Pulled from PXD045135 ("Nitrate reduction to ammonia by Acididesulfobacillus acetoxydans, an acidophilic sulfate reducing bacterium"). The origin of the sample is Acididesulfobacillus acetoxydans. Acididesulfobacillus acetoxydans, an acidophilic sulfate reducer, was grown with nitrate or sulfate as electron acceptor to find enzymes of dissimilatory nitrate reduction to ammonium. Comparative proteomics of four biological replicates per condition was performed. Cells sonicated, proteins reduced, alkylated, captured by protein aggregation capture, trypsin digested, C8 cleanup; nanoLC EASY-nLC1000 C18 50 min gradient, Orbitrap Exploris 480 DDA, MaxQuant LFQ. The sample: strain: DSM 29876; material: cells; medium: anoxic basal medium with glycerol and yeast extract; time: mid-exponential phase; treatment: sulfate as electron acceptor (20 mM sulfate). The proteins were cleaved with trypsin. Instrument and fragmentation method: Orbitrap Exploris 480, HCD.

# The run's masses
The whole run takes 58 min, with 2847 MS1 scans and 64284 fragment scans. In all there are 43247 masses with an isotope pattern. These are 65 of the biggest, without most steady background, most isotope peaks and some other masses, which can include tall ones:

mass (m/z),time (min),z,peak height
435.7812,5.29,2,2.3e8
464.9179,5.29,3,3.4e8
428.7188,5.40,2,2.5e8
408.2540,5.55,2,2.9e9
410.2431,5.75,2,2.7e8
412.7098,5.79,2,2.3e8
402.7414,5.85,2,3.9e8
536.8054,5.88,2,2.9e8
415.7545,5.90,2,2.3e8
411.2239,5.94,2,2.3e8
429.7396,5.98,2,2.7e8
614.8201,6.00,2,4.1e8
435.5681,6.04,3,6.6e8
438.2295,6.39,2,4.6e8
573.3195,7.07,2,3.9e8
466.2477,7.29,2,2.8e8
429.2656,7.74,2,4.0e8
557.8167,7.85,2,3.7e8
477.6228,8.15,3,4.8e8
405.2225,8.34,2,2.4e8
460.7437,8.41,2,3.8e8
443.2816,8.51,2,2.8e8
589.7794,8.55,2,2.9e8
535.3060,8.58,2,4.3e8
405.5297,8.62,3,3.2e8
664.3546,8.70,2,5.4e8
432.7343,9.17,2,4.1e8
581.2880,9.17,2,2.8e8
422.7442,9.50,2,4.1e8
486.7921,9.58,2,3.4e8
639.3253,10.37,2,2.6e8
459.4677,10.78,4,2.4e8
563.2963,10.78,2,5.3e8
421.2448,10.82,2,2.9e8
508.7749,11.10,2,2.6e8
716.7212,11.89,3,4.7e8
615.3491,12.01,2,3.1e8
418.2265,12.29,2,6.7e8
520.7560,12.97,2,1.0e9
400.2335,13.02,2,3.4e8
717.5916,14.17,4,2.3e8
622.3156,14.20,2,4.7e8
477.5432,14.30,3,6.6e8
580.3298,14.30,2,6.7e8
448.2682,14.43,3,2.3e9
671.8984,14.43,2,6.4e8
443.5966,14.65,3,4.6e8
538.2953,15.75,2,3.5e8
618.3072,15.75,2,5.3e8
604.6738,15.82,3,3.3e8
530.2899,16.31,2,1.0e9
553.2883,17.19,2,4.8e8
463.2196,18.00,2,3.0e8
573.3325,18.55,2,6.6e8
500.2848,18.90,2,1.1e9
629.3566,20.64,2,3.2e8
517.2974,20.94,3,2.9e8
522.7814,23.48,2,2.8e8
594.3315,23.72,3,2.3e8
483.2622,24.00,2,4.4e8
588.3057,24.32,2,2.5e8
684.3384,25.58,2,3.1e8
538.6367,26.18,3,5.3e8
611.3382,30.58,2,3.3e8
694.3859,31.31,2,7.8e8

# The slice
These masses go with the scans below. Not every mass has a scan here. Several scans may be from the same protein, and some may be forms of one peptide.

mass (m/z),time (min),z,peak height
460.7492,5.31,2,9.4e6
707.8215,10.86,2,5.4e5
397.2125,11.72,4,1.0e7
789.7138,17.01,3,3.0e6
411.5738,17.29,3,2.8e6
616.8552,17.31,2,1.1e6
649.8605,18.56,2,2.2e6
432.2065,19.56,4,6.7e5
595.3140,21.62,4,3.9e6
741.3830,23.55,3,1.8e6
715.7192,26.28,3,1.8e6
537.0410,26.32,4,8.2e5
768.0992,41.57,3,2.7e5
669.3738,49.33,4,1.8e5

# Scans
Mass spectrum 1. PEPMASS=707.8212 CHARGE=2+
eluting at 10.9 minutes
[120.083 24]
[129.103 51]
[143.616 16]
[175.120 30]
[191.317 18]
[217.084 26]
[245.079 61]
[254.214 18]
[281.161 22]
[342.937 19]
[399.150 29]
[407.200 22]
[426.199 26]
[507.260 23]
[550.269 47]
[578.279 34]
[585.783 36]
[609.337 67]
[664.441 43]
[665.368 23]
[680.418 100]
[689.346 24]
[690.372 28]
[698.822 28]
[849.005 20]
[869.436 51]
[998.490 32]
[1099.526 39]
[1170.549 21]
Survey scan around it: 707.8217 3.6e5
Marked peaks: 175.120 = y1 | 578.279 = y5 | 869.436 = y7 | 998.490 = y8 | 1099.526 = y9 | 550.269 = y9 2+ | 1170.549 = y10 | 585.783 = y10 2+ | 245.079 = b2 | 689.346 = y6-NH3 | 399.150 = b4-H2O | 217.084 = a2 | 698.822 = precursor-H2O 2+
Proposed peptides:
1) DEATEYKNMSAR	0.99
From: ATP-dependent Clp protease ATP-binding subunit signature (DEACI_0692, A0A8S0VVS2)

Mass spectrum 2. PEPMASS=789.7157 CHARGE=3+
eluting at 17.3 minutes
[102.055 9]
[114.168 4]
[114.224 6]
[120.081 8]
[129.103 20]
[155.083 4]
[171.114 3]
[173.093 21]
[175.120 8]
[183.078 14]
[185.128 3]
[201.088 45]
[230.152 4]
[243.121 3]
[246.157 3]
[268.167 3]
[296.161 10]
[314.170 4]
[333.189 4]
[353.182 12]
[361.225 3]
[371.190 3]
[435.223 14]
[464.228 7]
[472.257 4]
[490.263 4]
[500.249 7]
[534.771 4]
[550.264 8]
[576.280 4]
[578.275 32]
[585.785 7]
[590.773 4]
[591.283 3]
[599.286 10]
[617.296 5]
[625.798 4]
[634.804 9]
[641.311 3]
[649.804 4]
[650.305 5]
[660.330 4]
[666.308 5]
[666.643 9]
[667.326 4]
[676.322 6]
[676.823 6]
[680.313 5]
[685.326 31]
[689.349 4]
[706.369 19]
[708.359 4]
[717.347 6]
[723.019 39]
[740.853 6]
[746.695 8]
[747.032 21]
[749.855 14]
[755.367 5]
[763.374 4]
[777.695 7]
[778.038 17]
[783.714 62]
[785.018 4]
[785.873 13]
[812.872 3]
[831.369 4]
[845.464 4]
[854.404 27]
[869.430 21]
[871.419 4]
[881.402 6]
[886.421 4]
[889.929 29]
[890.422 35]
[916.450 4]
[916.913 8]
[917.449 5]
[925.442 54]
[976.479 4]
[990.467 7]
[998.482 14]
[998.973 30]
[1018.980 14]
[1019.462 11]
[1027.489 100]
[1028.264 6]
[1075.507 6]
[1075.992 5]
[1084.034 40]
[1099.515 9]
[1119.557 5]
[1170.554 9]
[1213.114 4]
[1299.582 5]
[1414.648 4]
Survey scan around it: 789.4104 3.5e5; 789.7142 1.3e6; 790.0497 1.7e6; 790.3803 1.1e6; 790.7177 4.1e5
Compared with scan 1, this peptide measures about 952.50 Da heavier. The peaks in common include scan 1's y1, y5, y7, y8, y9, y9 2+, y10 and y10 2+.
Marked peaks: 175.120 = y1 | 246.157 = y2 | 333.189 = y3 | 464.228 = y4 | 578.275 = y5 | 706.369 = y6 | 869.430 = y7 | 435.223 = y7 2+ | 998.482 = y8 | 1099.515 = y9 | 550.264 = y9 2+ | 1170.554 = y10 | 585.785 = y10 2+ | 1299.582 = y11 | 650.305 = y11 2+ | 1414.648 = y12 | 785.873 = y13 2+ | 854.404 = y14 2+ | 889.929 = y15 2+ | 925.442 = y16 2+ | 998.973 = y17 2+ | 1027.489 = y18 2+ | 1084.034 = y19 2+ | 723.019 = y19 3+ | 1119.557 = y20 2+ | 746.695 = y20 3+ | 201.088 = b2 | 314.170 = b3 | 371.190 = b4 | 660.330 = b7 | 534.771 = b10 2+ | 599.286 = b11 2+ | 634.804 = b12 2+ | 685.326 = b13 2+ | 749.855 = b14 2+ | 831.369 = b15 2+ | 689.349 = y6-NH3 | 881.402 = y15-NH3 2+ | 916.913 = y16-NH3 2+ | 990.467 = y17-NH3 2+ | 1018.980 = y18-NH3 2+ | 1075.507 = y19-NH3 2+ | 183.078 = b2-H2O | 296.161 = b3-H2O | 353.182 = b4-H2O | 500.249 = b5-H2O | 590.773 = b11-NH3 2+ | 625.798 = b12-H2O 2+ | 676.322 = b13-H2O 2+ | 676.823 = b13-NH3 2+ | 740.853 = b14-H2O 2+ | 886.421 = b16-H2O 2+ | 102.055 = a1 | 173.093 = a2 | 783.714 = precursor-H2O 3+ | 171.114 = int(LG) | 185.128 = int(AL) | 120.081 = immonium F | 747.032 = y20 3+ M+1
Proposed peptides:
1) EALGFAAHRDEATEYKNMSAR	0.99
From: ATP-dependent Clp protease ATP-binding subunit signature (DEACI_0692, A0A8S0VVS2)

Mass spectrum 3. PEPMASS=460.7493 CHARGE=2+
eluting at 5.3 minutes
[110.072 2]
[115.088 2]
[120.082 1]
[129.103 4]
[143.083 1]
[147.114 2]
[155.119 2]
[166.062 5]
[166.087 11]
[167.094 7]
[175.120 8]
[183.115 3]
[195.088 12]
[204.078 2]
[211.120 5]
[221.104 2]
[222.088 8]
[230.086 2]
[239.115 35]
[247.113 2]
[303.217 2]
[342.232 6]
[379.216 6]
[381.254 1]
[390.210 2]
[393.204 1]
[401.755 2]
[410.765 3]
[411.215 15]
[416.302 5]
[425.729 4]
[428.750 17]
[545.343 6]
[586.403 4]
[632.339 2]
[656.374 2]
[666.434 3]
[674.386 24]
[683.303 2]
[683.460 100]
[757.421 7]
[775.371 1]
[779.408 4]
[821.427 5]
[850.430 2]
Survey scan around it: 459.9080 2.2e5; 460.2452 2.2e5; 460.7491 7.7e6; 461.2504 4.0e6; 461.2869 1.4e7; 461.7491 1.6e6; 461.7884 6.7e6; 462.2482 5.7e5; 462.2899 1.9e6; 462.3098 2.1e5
Marked peaks: 175.120 = y1 | 303.217 = y2 | 416.302 = y3 | 545.343 = y4 | 674.386 = y5 | 821.427 = y6 | 411.215 = y6 2+ | 247.113 = b2 | 656.374 = y5-H2O | 757.421 = y6-CH4SO | 379.216 = y6-CH4SO 2+ | 183.115 = b2-CH4SO | 428.750 = precursor-CH4SO 2+
Proposed peptides:
1) VM(+15.99)EELKR	0.99
From: ATP-dependent Clp protease ATP-binding subunit signature (DEACI_0692, A0A8S0VVS2)

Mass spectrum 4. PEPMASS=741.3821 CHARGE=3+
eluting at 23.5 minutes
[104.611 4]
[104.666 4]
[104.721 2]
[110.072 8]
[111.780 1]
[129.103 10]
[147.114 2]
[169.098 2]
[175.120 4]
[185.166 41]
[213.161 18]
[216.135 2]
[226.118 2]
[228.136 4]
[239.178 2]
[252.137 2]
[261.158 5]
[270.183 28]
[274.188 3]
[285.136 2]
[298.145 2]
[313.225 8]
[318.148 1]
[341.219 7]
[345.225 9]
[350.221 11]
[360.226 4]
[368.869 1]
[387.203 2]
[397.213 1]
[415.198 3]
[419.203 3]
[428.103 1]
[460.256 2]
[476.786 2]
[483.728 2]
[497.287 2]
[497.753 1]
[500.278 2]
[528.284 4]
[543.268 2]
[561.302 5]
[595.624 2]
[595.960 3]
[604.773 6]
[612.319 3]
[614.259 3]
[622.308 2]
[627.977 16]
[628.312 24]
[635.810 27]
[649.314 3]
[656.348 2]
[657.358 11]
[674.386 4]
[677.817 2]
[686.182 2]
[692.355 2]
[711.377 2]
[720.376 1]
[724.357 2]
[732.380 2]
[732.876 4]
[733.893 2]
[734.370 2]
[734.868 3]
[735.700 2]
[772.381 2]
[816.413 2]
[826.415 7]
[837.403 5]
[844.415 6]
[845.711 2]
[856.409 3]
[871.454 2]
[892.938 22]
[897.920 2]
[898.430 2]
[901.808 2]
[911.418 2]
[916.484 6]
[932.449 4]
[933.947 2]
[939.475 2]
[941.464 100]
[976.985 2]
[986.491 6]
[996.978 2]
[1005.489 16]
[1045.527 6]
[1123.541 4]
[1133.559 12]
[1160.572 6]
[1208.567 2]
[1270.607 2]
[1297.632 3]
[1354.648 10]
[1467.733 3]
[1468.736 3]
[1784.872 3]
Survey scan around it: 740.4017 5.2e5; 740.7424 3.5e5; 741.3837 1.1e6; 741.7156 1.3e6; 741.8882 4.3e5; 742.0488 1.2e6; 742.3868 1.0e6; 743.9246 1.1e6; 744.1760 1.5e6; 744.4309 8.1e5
Marked peaks: 175.120 = y1 | 274.188 = y2 | 345.225 = y3 | 460.256 = y4 | 561.302 = y5 | 674.386 = y6 | 916.484 = y9 | 1045.527 = y10 | 1160.572 = y11 | 1297.632 = y12 | 649.314 = y12 2+ | 1354.648 = y13 | 677.817 = y13 2+ | 1467.733 = y14 | 734.370 = y14 2+ | 844.415 = y16 2+ | 1784.872 = y17 | 892.938 = y17 2+ | 941.464 = y18 2+ | 976.985 = y19 2+ | 1005.489 = y20 2+ | 213.161 = b2 | 270.183 = b3 | 341.219 = b4 | 939.475 = b19 2+ | 657.358 = y6-NH3 | 932.449 = y18-H2O 2+ | 996.978 = y20-NH3 2+ | 185.166 = a2 | 313.225 = a4 | 735.700 = precursor-NH3 3+ | 169.098 = int(AP) | 226.118 = int(GAP) | 228.136 = int(VGA) | 252.137 = int(PPG) | 318.148 = int(PGY) | 415.198 = int(PPGY) | 528.284 = int(PPGYI) | 110.072 = immonium H | 734.868 = y14 2+ M+1 | 1468.736 = y14 M+1
Proposed peptides:
1) LVGAPPGYIGHDEGGQLTDAVR	0.99
From: ATP-dependent Clp protease ATP-binding subunit signature (DEACI_0692, A0A8S0VVS2)
Probable second peptide in the scan: VIHFDVDPAEVNK [z=2] - 147.114 = y1 | 261.158 = y2 | 350.221 = b3 | 360.226 = y3 | 497.287 = b4 | 612.319 = b5 | 826.415 = b7 | 871.454 = y8 | 986.491 = y9 | 1133.559 = y10 | 1270.607 = y11

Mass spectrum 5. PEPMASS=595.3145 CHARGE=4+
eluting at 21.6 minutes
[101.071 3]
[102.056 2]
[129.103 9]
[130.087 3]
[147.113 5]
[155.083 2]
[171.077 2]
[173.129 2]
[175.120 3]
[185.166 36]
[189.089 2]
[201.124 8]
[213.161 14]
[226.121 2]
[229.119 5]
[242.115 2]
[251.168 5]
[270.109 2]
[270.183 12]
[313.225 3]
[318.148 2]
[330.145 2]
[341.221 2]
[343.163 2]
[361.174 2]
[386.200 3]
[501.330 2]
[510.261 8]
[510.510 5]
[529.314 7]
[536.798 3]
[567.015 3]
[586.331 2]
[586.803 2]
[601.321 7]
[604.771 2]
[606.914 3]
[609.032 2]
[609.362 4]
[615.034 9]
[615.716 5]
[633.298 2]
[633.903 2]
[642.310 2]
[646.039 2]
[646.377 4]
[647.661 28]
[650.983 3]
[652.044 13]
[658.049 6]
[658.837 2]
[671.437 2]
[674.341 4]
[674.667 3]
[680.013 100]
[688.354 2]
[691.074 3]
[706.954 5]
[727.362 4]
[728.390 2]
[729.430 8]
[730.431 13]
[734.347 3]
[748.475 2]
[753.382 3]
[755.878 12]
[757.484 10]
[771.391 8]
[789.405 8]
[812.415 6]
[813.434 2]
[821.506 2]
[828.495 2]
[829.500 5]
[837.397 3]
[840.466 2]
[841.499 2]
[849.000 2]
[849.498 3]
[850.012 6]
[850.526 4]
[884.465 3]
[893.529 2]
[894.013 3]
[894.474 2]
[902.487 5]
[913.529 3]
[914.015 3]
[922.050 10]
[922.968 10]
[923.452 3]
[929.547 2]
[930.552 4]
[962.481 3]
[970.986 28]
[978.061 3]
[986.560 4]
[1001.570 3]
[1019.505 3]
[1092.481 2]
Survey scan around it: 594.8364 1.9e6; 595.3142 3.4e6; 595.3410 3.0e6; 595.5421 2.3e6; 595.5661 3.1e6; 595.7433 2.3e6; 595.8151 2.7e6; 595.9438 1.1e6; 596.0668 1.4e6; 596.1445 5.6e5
Relative to scan 4, this peptide measures about 156.10 Da heavier. The peaks in common include that scan's b2, b3, b4 and y1. Shifted by that mass, divided by the ion's charge: scan 4's y3 to 501.330 (y4 here), y12 2+ to 727.362 (y13 2+ here), y13 2+ to 755.878 (y14 2+ here), y14 2+ to 812.415 (y15 2+ here), y17 2+ to 970.986 (y18 2+ here).
Marked peaks: 175.120 = y1 | 501.330 = y4 | 251.168 = y4 2+ | 536.798 = y10 2+ | 601.321 = y11 2+ | 658.837 = y12 2+ | 727.362 = y13 2+ | 755.878 = y14 2+ | 812.415 = y15 2+ | 970.986 = y18 2+ | 647.661 = y18 3+ | 1019.505 = y19 2+ | 680.013 = y19 3+ | 213.161 = b2 | 270.183 = b3 | 341.221 = b4 | 962.481 = y18-NH3 2+ | 185.166 = a2 | 313.225 = a4 | 155.083 = int(PG) | 226.121 = int(GAP) | 318.148 = int(PGY) | 101.071 = immonium Q | 102.056 = immonium E
Proposed peptides:
1) LVGAPPGYIGHDEGGQLTDAVRR	0.99
From: ATP-dependent Clp protease ATP-binding subunit signature (DEACI_0692, A0A8S0VVS2)
Probable second peptide in the scan: STATVSLPLSGR [z=2] - 189.089 = b2 | 361.174 = b4 | 529.314 = y5 | 729.430 = y7 | 828.495 = y8 | 929.547 = y9

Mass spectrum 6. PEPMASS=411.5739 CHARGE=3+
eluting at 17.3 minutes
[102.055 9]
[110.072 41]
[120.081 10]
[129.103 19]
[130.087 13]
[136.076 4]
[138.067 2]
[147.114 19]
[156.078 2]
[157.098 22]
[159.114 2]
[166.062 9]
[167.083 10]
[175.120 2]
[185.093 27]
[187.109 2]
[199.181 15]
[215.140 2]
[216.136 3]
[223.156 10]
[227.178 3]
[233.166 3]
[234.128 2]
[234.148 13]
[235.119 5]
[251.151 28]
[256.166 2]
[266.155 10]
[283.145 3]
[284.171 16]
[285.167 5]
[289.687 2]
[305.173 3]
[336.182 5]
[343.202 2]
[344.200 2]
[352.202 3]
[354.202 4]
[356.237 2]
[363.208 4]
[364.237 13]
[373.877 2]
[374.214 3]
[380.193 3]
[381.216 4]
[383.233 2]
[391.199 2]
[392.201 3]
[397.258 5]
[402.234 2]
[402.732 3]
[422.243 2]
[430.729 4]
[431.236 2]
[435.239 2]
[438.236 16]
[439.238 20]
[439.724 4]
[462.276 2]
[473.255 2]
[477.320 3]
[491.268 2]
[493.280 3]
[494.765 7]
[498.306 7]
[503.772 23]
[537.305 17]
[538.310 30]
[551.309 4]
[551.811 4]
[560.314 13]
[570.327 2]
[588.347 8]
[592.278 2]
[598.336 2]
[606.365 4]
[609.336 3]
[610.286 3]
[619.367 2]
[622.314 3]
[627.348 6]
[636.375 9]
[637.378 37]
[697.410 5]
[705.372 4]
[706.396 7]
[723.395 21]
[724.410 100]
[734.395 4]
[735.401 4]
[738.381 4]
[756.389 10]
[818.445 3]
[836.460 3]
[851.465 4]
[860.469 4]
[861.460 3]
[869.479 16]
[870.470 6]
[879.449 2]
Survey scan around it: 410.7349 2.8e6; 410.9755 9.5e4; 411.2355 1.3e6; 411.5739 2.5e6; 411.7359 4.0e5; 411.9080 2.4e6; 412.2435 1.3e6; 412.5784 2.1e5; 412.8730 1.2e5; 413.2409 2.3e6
Marked peaks: 147.114 = y1 | 284.171 = y2 | 397.258 = y3 | 498.306 = y4 | 627.348 = y5 | 756.389 = y6 | 869.479 = y7 | 435.239 = y7 2+ | 503.772 = y8 2+ | 336.182 = y8 3+ | 560.314 = y9 2+ | 373.877 = y9 3+ | 227.178 = b2 | 364.237 = b3 | 477.320 = b4 | 606.365 = b5 | 735.401 = b6 | 836.460 = b7 | 129.103 = y1-H2O | 130.087 = y1-NH3 | 609.336 = y5-H2O | 305.173 = y5-H2O 2+ | 738.381 = y6-H2O | 851.465 = y7-H2O | 494.765 = y8-H2O 2+ | 551.309 = y9-H2O 2+ | 588.347 = b5-H2O | 818.445 = b7-H2O | 199.181 = a2 | 352.202 = int(TLH) | 380.193 = int(HLE) | 493.280 = int(LHLE) | 102.055 = immonium E | 110.072 = immonium H | 551.811 = y9-H2O 2+ M+1
Proposed peptides:
1) LLHLEETLHK	0.99
From: ATP-dependent Clp protease ATP-binding subunit signature (DEACI_0692, A0A8S0VVS2)

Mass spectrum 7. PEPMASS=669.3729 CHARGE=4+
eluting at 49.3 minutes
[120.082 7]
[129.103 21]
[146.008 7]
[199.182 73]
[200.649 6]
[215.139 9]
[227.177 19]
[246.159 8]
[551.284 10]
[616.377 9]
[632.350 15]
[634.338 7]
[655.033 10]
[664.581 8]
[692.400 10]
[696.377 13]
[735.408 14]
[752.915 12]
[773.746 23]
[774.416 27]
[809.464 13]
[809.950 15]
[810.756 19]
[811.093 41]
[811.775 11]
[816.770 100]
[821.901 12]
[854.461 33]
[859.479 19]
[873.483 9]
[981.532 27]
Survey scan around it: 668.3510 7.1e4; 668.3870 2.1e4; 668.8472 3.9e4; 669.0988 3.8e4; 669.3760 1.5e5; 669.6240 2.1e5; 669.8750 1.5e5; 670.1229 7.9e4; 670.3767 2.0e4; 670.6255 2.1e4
Marked peaks: 246.159 = y2 | 616.377 = y5 | 859.479 = y8 | 696.377 = y13 2+ | 752.915 = y14 2+ | 809.464 = y15 2+ | 873.483 = y16 2+ | 981.532 = y18 2+ | 692.400 = y19 3+ | 735.408 = y20 3+ | 773.746 = y21 3+ | 816.770 = y22 3+ | 854.461 = y23 3+ | 227.177 = b2 | 199.182 = a2 | 120.082 = immonium F
Proposed peptides:
1) LIEDELSEKILEGAFKAGDKIEAR	0.90
From: ATP-dependent Clp protease ATP-binding subunit signature (DEACI_0692, A0A8S0VVS2)

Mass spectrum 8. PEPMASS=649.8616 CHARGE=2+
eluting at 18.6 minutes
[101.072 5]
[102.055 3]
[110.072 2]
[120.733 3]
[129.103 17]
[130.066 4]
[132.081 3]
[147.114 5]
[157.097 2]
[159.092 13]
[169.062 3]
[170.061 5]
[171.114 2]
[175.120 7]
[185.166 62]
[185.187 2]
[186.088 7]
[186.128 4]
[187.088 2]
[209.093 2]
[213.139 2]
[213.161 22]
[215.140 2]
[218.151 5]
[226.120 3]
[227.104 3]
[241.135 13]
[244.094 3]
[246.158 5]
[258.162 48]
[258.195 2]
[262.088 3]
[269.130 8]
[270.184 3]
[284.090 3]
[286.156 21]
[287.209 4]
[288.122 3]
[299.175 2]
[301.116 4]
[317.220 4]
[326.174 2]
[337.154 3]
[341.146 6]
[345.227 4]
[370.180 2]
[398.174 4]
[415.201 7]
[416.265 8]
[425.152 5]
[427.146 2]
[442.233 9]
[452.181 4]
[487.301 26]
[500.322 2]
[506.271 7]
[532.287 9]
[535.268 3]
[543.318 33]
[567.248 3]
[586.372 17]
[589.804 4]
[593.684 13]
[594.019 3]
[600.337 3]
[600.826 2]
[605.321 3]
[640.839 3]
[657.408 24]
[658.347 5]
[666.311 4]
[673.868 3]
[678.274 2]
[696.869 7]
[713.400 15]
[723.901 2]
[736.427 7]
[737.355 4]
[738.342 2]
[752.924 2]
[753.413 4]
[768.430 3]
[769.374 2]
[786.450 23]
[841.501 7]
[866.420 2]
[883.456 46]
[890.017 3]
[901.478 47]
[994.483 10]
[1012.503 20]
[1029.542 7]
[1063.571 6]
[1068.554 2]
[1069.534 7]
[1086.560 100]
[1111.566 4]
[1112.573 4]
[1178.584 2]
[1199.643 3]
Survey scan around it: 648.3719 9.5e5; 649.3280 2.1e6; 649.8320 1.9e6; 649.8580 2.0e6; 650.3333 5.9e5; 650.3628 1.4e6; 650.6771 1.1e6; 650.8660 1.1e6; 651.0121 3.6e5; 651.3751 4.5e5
Marked peaks: 175.120 = y1 | 246.158 = y2 | 345.227 = y3 | 416.265 = y4 | 487.301 = y5 | 586.372 = y6 | 657.408 = y7 | 786.450 = y8 | 901.478 = y9 | 1029.542 = y10 | 1086.560 = y11 | 1199.643 = y12 | 213.161 = b2 | 270.184 = b3 | 883.456 = b9 | 442.233 = y9-H2O 2+ | 1012.503 = y10-NH3 | 506.271 = y10-H2O 2+ | 1068.554 = y11-H2O | 1069.534 = y11-NH3 | 535.268 = y11-NH3 2+ | 185.166 = a2 | 171.114 = int(IG) | 186.088 = int(GQ) | 244.094 = int(QD) | 299.175 = int(IGQ) | 301.116 = int(GQD) | 101.072 = immonium Q | 102.055 = immonium E
Proposed peptides:
1) VIGQDEAVAAVAR	0.99
From: ATP-dependent Clp protease ATP-binding subunit signature (DEACI_0692, A0A8S0VVS2)
Probable second peptide in the scan: WVEPQDPEVAK [z=2] - 147.114 = y1 | 218.151 = y2 | 286.156 = b2 | 317.220 = y3 | 415.201 = b3 | 543.318 = y5 | 658.347 = y6 | 1111.566 = y10

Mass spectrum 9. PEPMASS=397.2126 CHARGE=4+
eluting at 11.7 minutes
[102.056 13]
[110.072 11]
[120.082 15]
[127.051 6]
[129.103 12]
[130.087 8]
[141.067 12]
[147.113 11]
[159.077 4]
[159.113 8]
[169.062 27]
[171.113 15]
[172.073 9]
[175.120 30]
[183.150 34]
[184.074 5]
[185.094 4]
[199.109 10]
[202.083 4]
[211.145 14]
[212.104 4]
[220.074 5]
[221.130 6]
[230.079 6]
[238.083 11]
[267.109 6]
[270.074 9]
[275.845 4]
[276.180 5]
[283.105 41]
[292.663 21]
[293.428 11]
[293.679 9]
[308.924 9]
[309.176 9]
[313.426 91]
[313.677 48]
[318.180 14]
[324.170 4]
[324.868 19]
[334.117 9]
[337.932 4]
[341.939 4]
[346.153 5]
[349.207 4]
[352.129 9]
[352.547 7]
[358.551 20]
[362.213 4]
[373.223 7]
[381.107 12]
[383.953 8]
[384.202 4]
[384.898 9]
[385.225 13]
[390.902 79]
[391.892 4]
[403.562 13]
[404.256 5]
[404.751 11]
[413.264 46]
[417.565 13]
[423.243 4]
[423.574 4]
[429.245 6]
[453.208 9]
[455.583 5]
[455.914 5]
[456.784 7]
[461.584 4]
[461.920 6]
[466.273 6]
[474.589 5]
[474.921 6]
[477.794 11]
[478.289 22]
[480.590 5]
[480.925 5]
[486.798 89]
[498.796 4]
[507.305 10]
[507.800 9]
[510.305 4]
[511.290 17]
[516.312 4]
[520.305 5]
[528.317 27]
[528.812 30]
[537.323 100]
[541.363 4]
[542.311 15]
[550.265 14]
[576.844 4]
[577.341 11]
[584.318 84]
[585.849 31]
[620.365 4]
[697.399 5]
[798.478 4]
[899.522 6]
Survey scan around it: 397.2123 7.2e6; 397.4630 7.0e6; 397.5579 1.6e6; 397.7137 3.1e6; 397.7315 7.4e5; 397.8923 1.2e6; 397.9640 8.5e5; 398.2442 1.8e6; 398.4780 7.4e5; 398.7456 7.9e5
Marked peaks: 175.120 = y1 | 541.363 = y4 | 413.264 = y7 2+ | 275.845 = y7 3+ | 486.798 = y8 2+ | 324.868 = y8 3+ | 537.323 = y9 2+ | 358.551 = y9 3+ | 585.849 = y10 2+ | 390.902 = y10 3+ | 429.245 = y11 3+ | 404.751 = y7-NH3 2+ | 478.289 = y8-NH3 2+ | 528.317 = y9-H2O 2+ | 528.812 = y9-NH3 2+ | 576.844 = y10-H2O 2+ | 577.341 = y10-NH3 2+ | 169.062 = b2-H2O | 283.105 = b3-H2O | 102.056 = a1 | 159.077 = a2 | 171.113 = int(PT-CO) | 172.073 = int(GN) | 183.150 = int(PL-CO) | 199.109 = int(PT) | 202.083 = int(ND-CO) | 211.145 = int(PL) | 230.079 = int(ND) | 120.082 = immonium F
Proposed peptides:
1) EGNDPTFGARPLRR	0.99
From: ATP-dependent Clp protease ATP-binding subunit signature (DEACI_0692, A0A8S0VVS2)

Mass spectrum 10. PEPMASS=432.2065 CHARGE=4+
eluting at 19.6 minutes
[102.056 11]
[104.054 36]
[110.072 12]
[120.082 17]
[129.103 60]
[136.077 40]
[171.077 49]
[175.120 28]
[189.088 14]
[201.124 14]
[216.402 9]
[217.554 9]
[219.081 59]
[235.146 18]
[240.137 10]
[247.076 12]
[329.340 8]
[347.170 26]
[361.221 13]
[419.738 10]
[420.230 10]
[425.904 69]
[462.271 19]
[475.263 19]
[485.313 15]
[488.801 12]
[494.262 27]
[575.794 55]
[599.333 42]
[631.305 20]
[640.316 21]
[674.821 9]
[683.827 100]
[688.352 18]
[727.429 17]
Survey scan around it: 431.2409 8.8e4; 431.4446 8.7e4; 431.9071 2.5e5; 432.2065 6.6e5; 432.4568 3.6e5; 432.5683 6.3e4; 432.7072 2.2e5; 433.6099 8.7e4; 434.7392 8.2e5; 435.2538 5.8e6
Marked peaks: 175.120 = y1 | 361.221 = y3 | 462.271 = y4 | 599.333 = y5 | 727.429 = y6 | 494.262 = y8 2+ | 575.794 = y9 2+ | 640.316 = y10 2+ | 683.827 = y11 2+ | 419.738 = y7-H2O 2+ | 420.230 = y7-NH3 2+ | 631.305 = y10-H2O 2+ | 674.821 = y11-H2O 2+ | 201.124 = a2 | 219.081 = int(MS) | 247.076 = int(DM) | 102.056 = immonium E | 104.054 = immonium M | 110.072 = immonium H | 136.077 = immonium Y
Proposed peptides:
1) IDMSEYMEKHTVSR	0.99
From: ATP-dependent Clp protease ATP-binding subunit signature (DEACI_0692, A0A8S0VVS2)

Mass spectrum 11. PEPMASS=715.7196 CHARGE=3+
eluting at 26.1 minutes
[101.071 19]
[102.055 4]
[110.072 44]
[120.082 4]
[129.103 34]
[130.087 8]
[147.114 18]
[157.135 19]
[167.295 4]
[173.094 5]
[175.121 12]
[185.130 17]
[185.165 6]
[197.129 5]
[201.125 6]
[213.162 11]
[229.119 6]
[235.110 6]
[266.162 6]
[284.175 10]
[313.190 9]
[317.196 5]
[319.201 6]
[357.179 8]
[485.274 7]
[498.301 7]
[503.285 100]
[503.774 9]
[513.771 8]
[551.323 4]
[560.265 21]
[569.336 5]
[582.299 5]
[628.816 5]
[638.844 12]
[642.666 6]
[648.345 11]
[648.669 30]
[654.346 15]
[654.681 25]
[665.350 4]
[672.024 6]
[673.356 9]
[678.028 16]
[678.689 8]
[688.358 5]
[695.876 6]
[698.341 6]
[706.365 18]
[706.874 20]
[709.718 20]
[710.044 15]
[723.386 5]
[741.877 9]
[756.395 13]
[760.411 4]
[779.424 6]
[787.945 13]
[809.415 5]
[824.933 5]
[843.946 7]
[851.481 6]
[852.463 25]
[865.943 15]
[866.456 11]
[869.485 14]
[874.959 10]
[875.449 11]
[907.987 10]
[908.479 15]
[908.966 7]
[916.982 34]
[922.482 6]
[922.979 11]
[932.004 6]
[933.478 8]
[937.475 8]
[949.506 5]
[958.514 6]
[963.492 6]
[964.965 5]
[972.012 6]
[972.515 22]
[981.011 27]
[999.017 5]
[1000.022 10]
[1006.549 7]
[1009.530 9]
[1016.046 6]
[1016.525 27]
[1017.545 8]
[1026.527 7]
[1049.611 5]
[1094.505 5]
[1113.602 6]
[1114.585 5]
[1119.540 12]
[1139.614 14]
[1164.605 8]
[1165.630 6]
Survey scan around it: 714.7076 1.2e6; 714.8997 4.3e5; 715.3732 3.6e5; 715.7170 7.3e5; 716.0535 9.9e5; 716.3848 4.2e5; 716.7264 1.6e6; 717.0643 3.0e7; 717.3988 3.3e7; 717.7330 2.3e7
Compared with scan 6, this peptide measures about 912.44 Da heavier. The peaks in common include that scan's y1, y2, y4, y6, y7 and y8 2+. Shifted by that mass, divided by the ion's charge: that scan's b2 to 1139.614 (b10 here), y9 2+ to 1016.525 (y17 2+ here), y9 3+ to 678.028 (y17 3+ here).
Marked peaks: 147.114 = y1 | 284.175 = y2 | 498.301 = y4 | 756.395 = y6 | 869.485 = y7 | 1006.549 = y8 | 503.774 = y8 2+ | 787.945 = y13 2+ | 852.463 = y14 2+ | 916.982 = y15 2+ | 981.011 = y16 2+ | 654.346 = y16 3+ | 1016.525 = y17 2+ | 678.028 = y17 3+ | 185.130 = b2 | 313.190 = b3 | 1026.527 = b9 | 513.771 = b9 2+ | 1139.614 = b10 | 638.844 = b11 2+ | 874.959 = b15 2+ | 1000.022 = b17 2+ | 129.103 = y1-H2O | 130.087 = y1-NH3 | 266.162 = y2-H2O | 851.481 = y7-H2O | 779.424 = y13-NH3 2+ | 843.946 = y14-NH3 2+ | 907.987 = y15-H2O 2+ | 908.479 = y15-NH3 2+ | 972.012 = y16-H2O 2+ | 972.515 = y16-NH3 2+ | 865.943 = b15-H2O 2+ | 922.482 = b16-H2O 2+ | 922.979 = b16-NH3 2+ | 157.135 = a2 | 709.718 = precursor-H2O 3+ | 710.044 = precursor-NH3 3+ | 101.071 = immonium Q | 102.055 = immonium E | 110.072 = immonium H | 654.681 = y16 3+ M+1
Proposed peptides:
1) LAQEEGERLLHLEETLHK	0.99
From: ATP-dependent Clp protease ATP-binding subunit signature (DEACI_0692, A0A8S0VVS2)

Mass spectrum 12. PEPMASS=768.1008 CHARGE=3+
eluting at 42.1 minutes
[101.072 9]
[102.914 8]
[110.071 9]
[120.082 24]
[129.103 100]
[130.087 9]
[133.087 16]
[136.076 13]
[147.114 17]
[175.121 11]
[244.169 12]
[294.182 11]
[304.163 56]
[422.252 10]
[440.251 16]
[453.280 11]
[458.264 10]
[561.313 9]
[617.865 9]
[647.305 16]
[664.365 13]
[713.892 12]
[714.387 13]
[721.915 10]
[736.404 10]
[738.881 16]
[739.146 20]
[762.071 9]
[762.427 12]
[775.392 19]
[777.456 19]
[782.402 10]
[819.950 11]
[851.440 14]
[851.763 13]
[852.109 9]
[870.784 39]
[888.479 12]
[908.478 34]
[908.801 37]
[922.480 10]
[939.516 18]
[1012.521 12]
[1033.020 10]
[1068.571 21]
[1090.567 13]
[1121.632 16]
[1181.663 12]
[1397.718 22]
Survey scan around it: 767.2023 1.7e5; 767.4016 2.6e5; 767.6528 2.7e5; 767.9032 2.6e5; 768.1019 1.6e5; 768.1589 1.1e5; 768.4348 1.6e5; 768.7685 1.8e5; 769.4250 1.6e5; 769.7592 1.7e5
Marked peaks: 147.114 = y1 | 294.182 = y2 | 664.365 = y6 | 777.456 = y7 | 453.280 = y8 2+ | 1121.632 = y10 | 561.313 = y10 2+ | 617.865 = y11 2+ | 939.516 = b8 | 1068.571 = b9 | 1181.663 = b10 | 1397.718 = b12 | 819.950 = b14 2+ | 129.103 = y1-H2O | 130.087 = y1-NH3 | 908.478 = y16-H2O 2+ | 762.427 = precursor-NH3 3+ | 458.264 = int(LSEK) | 101.072 = immonium Q | 120.082 = immonium F
Proposed peptides:
1) AIQRLIEDELSEKILEGAFK	0.90
From: ATP-dependent Clp protease ATP-binding subunit signature (DEACI_0692, A0A8S0VVS2)

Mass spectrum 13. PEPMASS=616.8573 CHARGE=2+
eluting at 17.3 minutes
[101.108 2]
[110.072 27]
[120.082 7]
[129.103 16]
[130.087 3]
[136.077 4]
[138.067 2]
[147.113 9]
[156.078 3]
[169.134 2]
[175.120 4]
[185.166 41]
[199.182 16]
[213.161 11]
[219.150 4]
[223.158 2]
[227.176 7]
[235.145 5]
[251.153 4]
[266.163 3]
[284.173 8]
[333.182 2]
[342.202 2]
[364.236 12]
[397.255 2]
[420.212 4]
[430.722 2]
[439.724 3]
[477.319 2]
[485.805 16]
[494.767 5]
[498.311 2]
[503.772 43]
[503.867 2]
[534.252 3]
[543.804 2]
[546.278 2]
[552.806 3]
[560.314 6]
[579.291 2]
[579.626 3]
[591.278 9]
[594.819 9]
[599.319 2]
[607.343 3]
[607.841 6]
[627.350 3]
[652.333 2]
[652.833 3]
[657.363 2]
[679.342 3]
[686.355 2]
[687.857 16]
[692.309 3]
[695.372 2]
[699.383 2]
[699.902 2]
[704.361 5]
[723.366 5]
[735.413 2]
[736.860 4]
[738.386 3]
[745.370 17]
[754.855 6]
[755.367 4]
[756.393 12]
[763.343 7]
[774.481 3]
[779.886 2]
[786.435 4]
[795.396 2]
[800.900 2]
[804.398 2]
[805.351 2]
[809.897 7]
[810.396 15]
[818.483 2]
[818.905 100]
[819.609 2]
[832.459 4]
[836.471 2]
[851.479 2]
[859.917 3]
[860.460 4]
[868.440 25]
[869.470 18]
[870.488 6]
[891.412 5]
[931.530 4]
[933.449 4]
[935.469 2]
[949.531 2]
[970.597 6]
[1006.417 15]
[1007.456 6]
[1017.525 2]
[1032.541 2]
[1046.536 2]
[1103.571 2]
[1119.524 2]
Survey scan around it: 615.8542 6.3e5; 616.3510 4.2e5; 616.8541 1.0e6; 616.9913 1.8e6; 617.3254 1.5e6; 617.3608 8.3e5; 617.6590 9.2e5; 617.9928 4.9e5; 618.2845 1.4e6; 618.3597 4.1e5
The same neutral mass as scan 6, at another charge and at about the same time. Shared peaks include that scan's y2, y3, y4, y5, y6, y7, y8 2+ and y9 2+.
Marked peaks: 147.113 = y1 | 284.173 = y2 | 397.255 = y3 | 498.311 = y4 | 627.350 = y5 | 756.393 = y6 | 869.470 = y7 | 503.772 = y8 2+ | 560.314 = y9 2+ | 227.176 = b2 | 364.236 = b3 | 477.319 = b4 | 735.413 = b6 | 949.531 = b8 | 543.804 = b9 2+ | 129.103 = y1-H2O | 130.087 = y1-NH3 | 266.163 = y2-H2O | 738.386 = y6-H2O | 494.767 = y8-H2O 2+ | 931.530 = b8-H2O | 199.182 = a2 | 101.108 = immonium K | 110.072 = immonium H
Proposed peptides:
1) LLHLEETLHK	0.99
From: ATP-dependent Clp protease ATP-binding subunit signature (DEACI_0692, A0A8S0VVS2)
Probable second peptide in the scan: IVFDADRAEKLGNSGEK [z=3] - 213.161 = b2 | 420.212 = y4 | 534.252 = y5 | 591.278 = y6 | 704.361 = y7 | 832.459 = y8 | 1032.541 = y10

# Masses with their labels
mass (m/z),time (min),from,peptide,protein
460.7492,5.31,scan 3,VM(+15.99)EELKR,ATP-dependent Clp protease ATP-binding subunit signature (A0A8S0VVS2)
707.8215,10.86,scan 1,DEATEYKNMSAR,ATP-dependent Clp protease ATP-binding subunit signature (A0A8S0VVS2)
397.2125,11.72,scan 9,EGNDPTFGARPLRR,ATP-dependent Clp protease ATP-binding subunit signature (A0A8S0VVS2)
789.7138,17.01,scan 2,EALGFAAHRDEATEYKNMSAR,ATP-dependent Clp protease ATP-binding subunit signature (A0A8S0VVS2)
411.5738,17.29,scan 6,LLHLEETLHK,ATP-dependent Clp protease ATP-binding subunit signature (A0A8S0VVS2)
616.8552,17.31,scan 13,LLHLEETLHK,ATP-dependent Clp protease ATP-binding subunit signature (A0A8S0VVS2)
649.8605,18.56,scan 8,VIGQDEAVAAVAR,ATP-dependent Clp protease ATP-binding subunit signature (A0A8S0VVS2)
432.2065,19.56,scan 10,IDMSEYMEKHTVSR,ATP-dependent Clp protease ATP-binding subunit signature (A0A8S0VVS2)
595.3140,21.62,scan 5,LVGAPPGYIGHDEGGQLTDAVRR,ATP-dependent Clp protease ATP-binding subunit signature (A0A8S0VVS2)
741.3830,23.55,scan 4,LVGAPPGYIGHDEGGQLTDAVR,ATP-dependent Clp protease ATP-binding subunit signature (A0A8S0VVS2)
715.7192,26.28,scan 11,LAQEEGERLLHLEETLHK,ATP-dependent Clp protease ATP-binding subunit signature (A0A8S0VVS2)
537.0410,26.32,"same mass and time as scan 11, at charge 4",LAQEEGERLLHLEETLHK,ATP-dependent Clp protease ATP-binding subunit signature (A0A8S0VVS2)
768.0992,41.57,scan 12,AIQRLIEDELSEKILEGAFK,ATP-dependent Clp protease ATP-binding subunit signature (A0A8S0VVS2)
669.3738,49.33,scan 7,LIEDELSEKILEGAFKAGDKIEAR,ATP-dependent Clp protease ATP-binding subunit signature (A0A8S0VVS2)

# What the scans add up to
- Scans 1, 2, 3, 4, 5, 6, 7, 8, 9, 10, 11, 12 and 13: 12 peptides of ATP-dependent Clp protease ATP-binding subunit signature (DEACI_0692, A0A8S0VVS2). These scans cover residues 500-517, 519-531, 581-617, 677-704 and 763-804 of its 815 residues.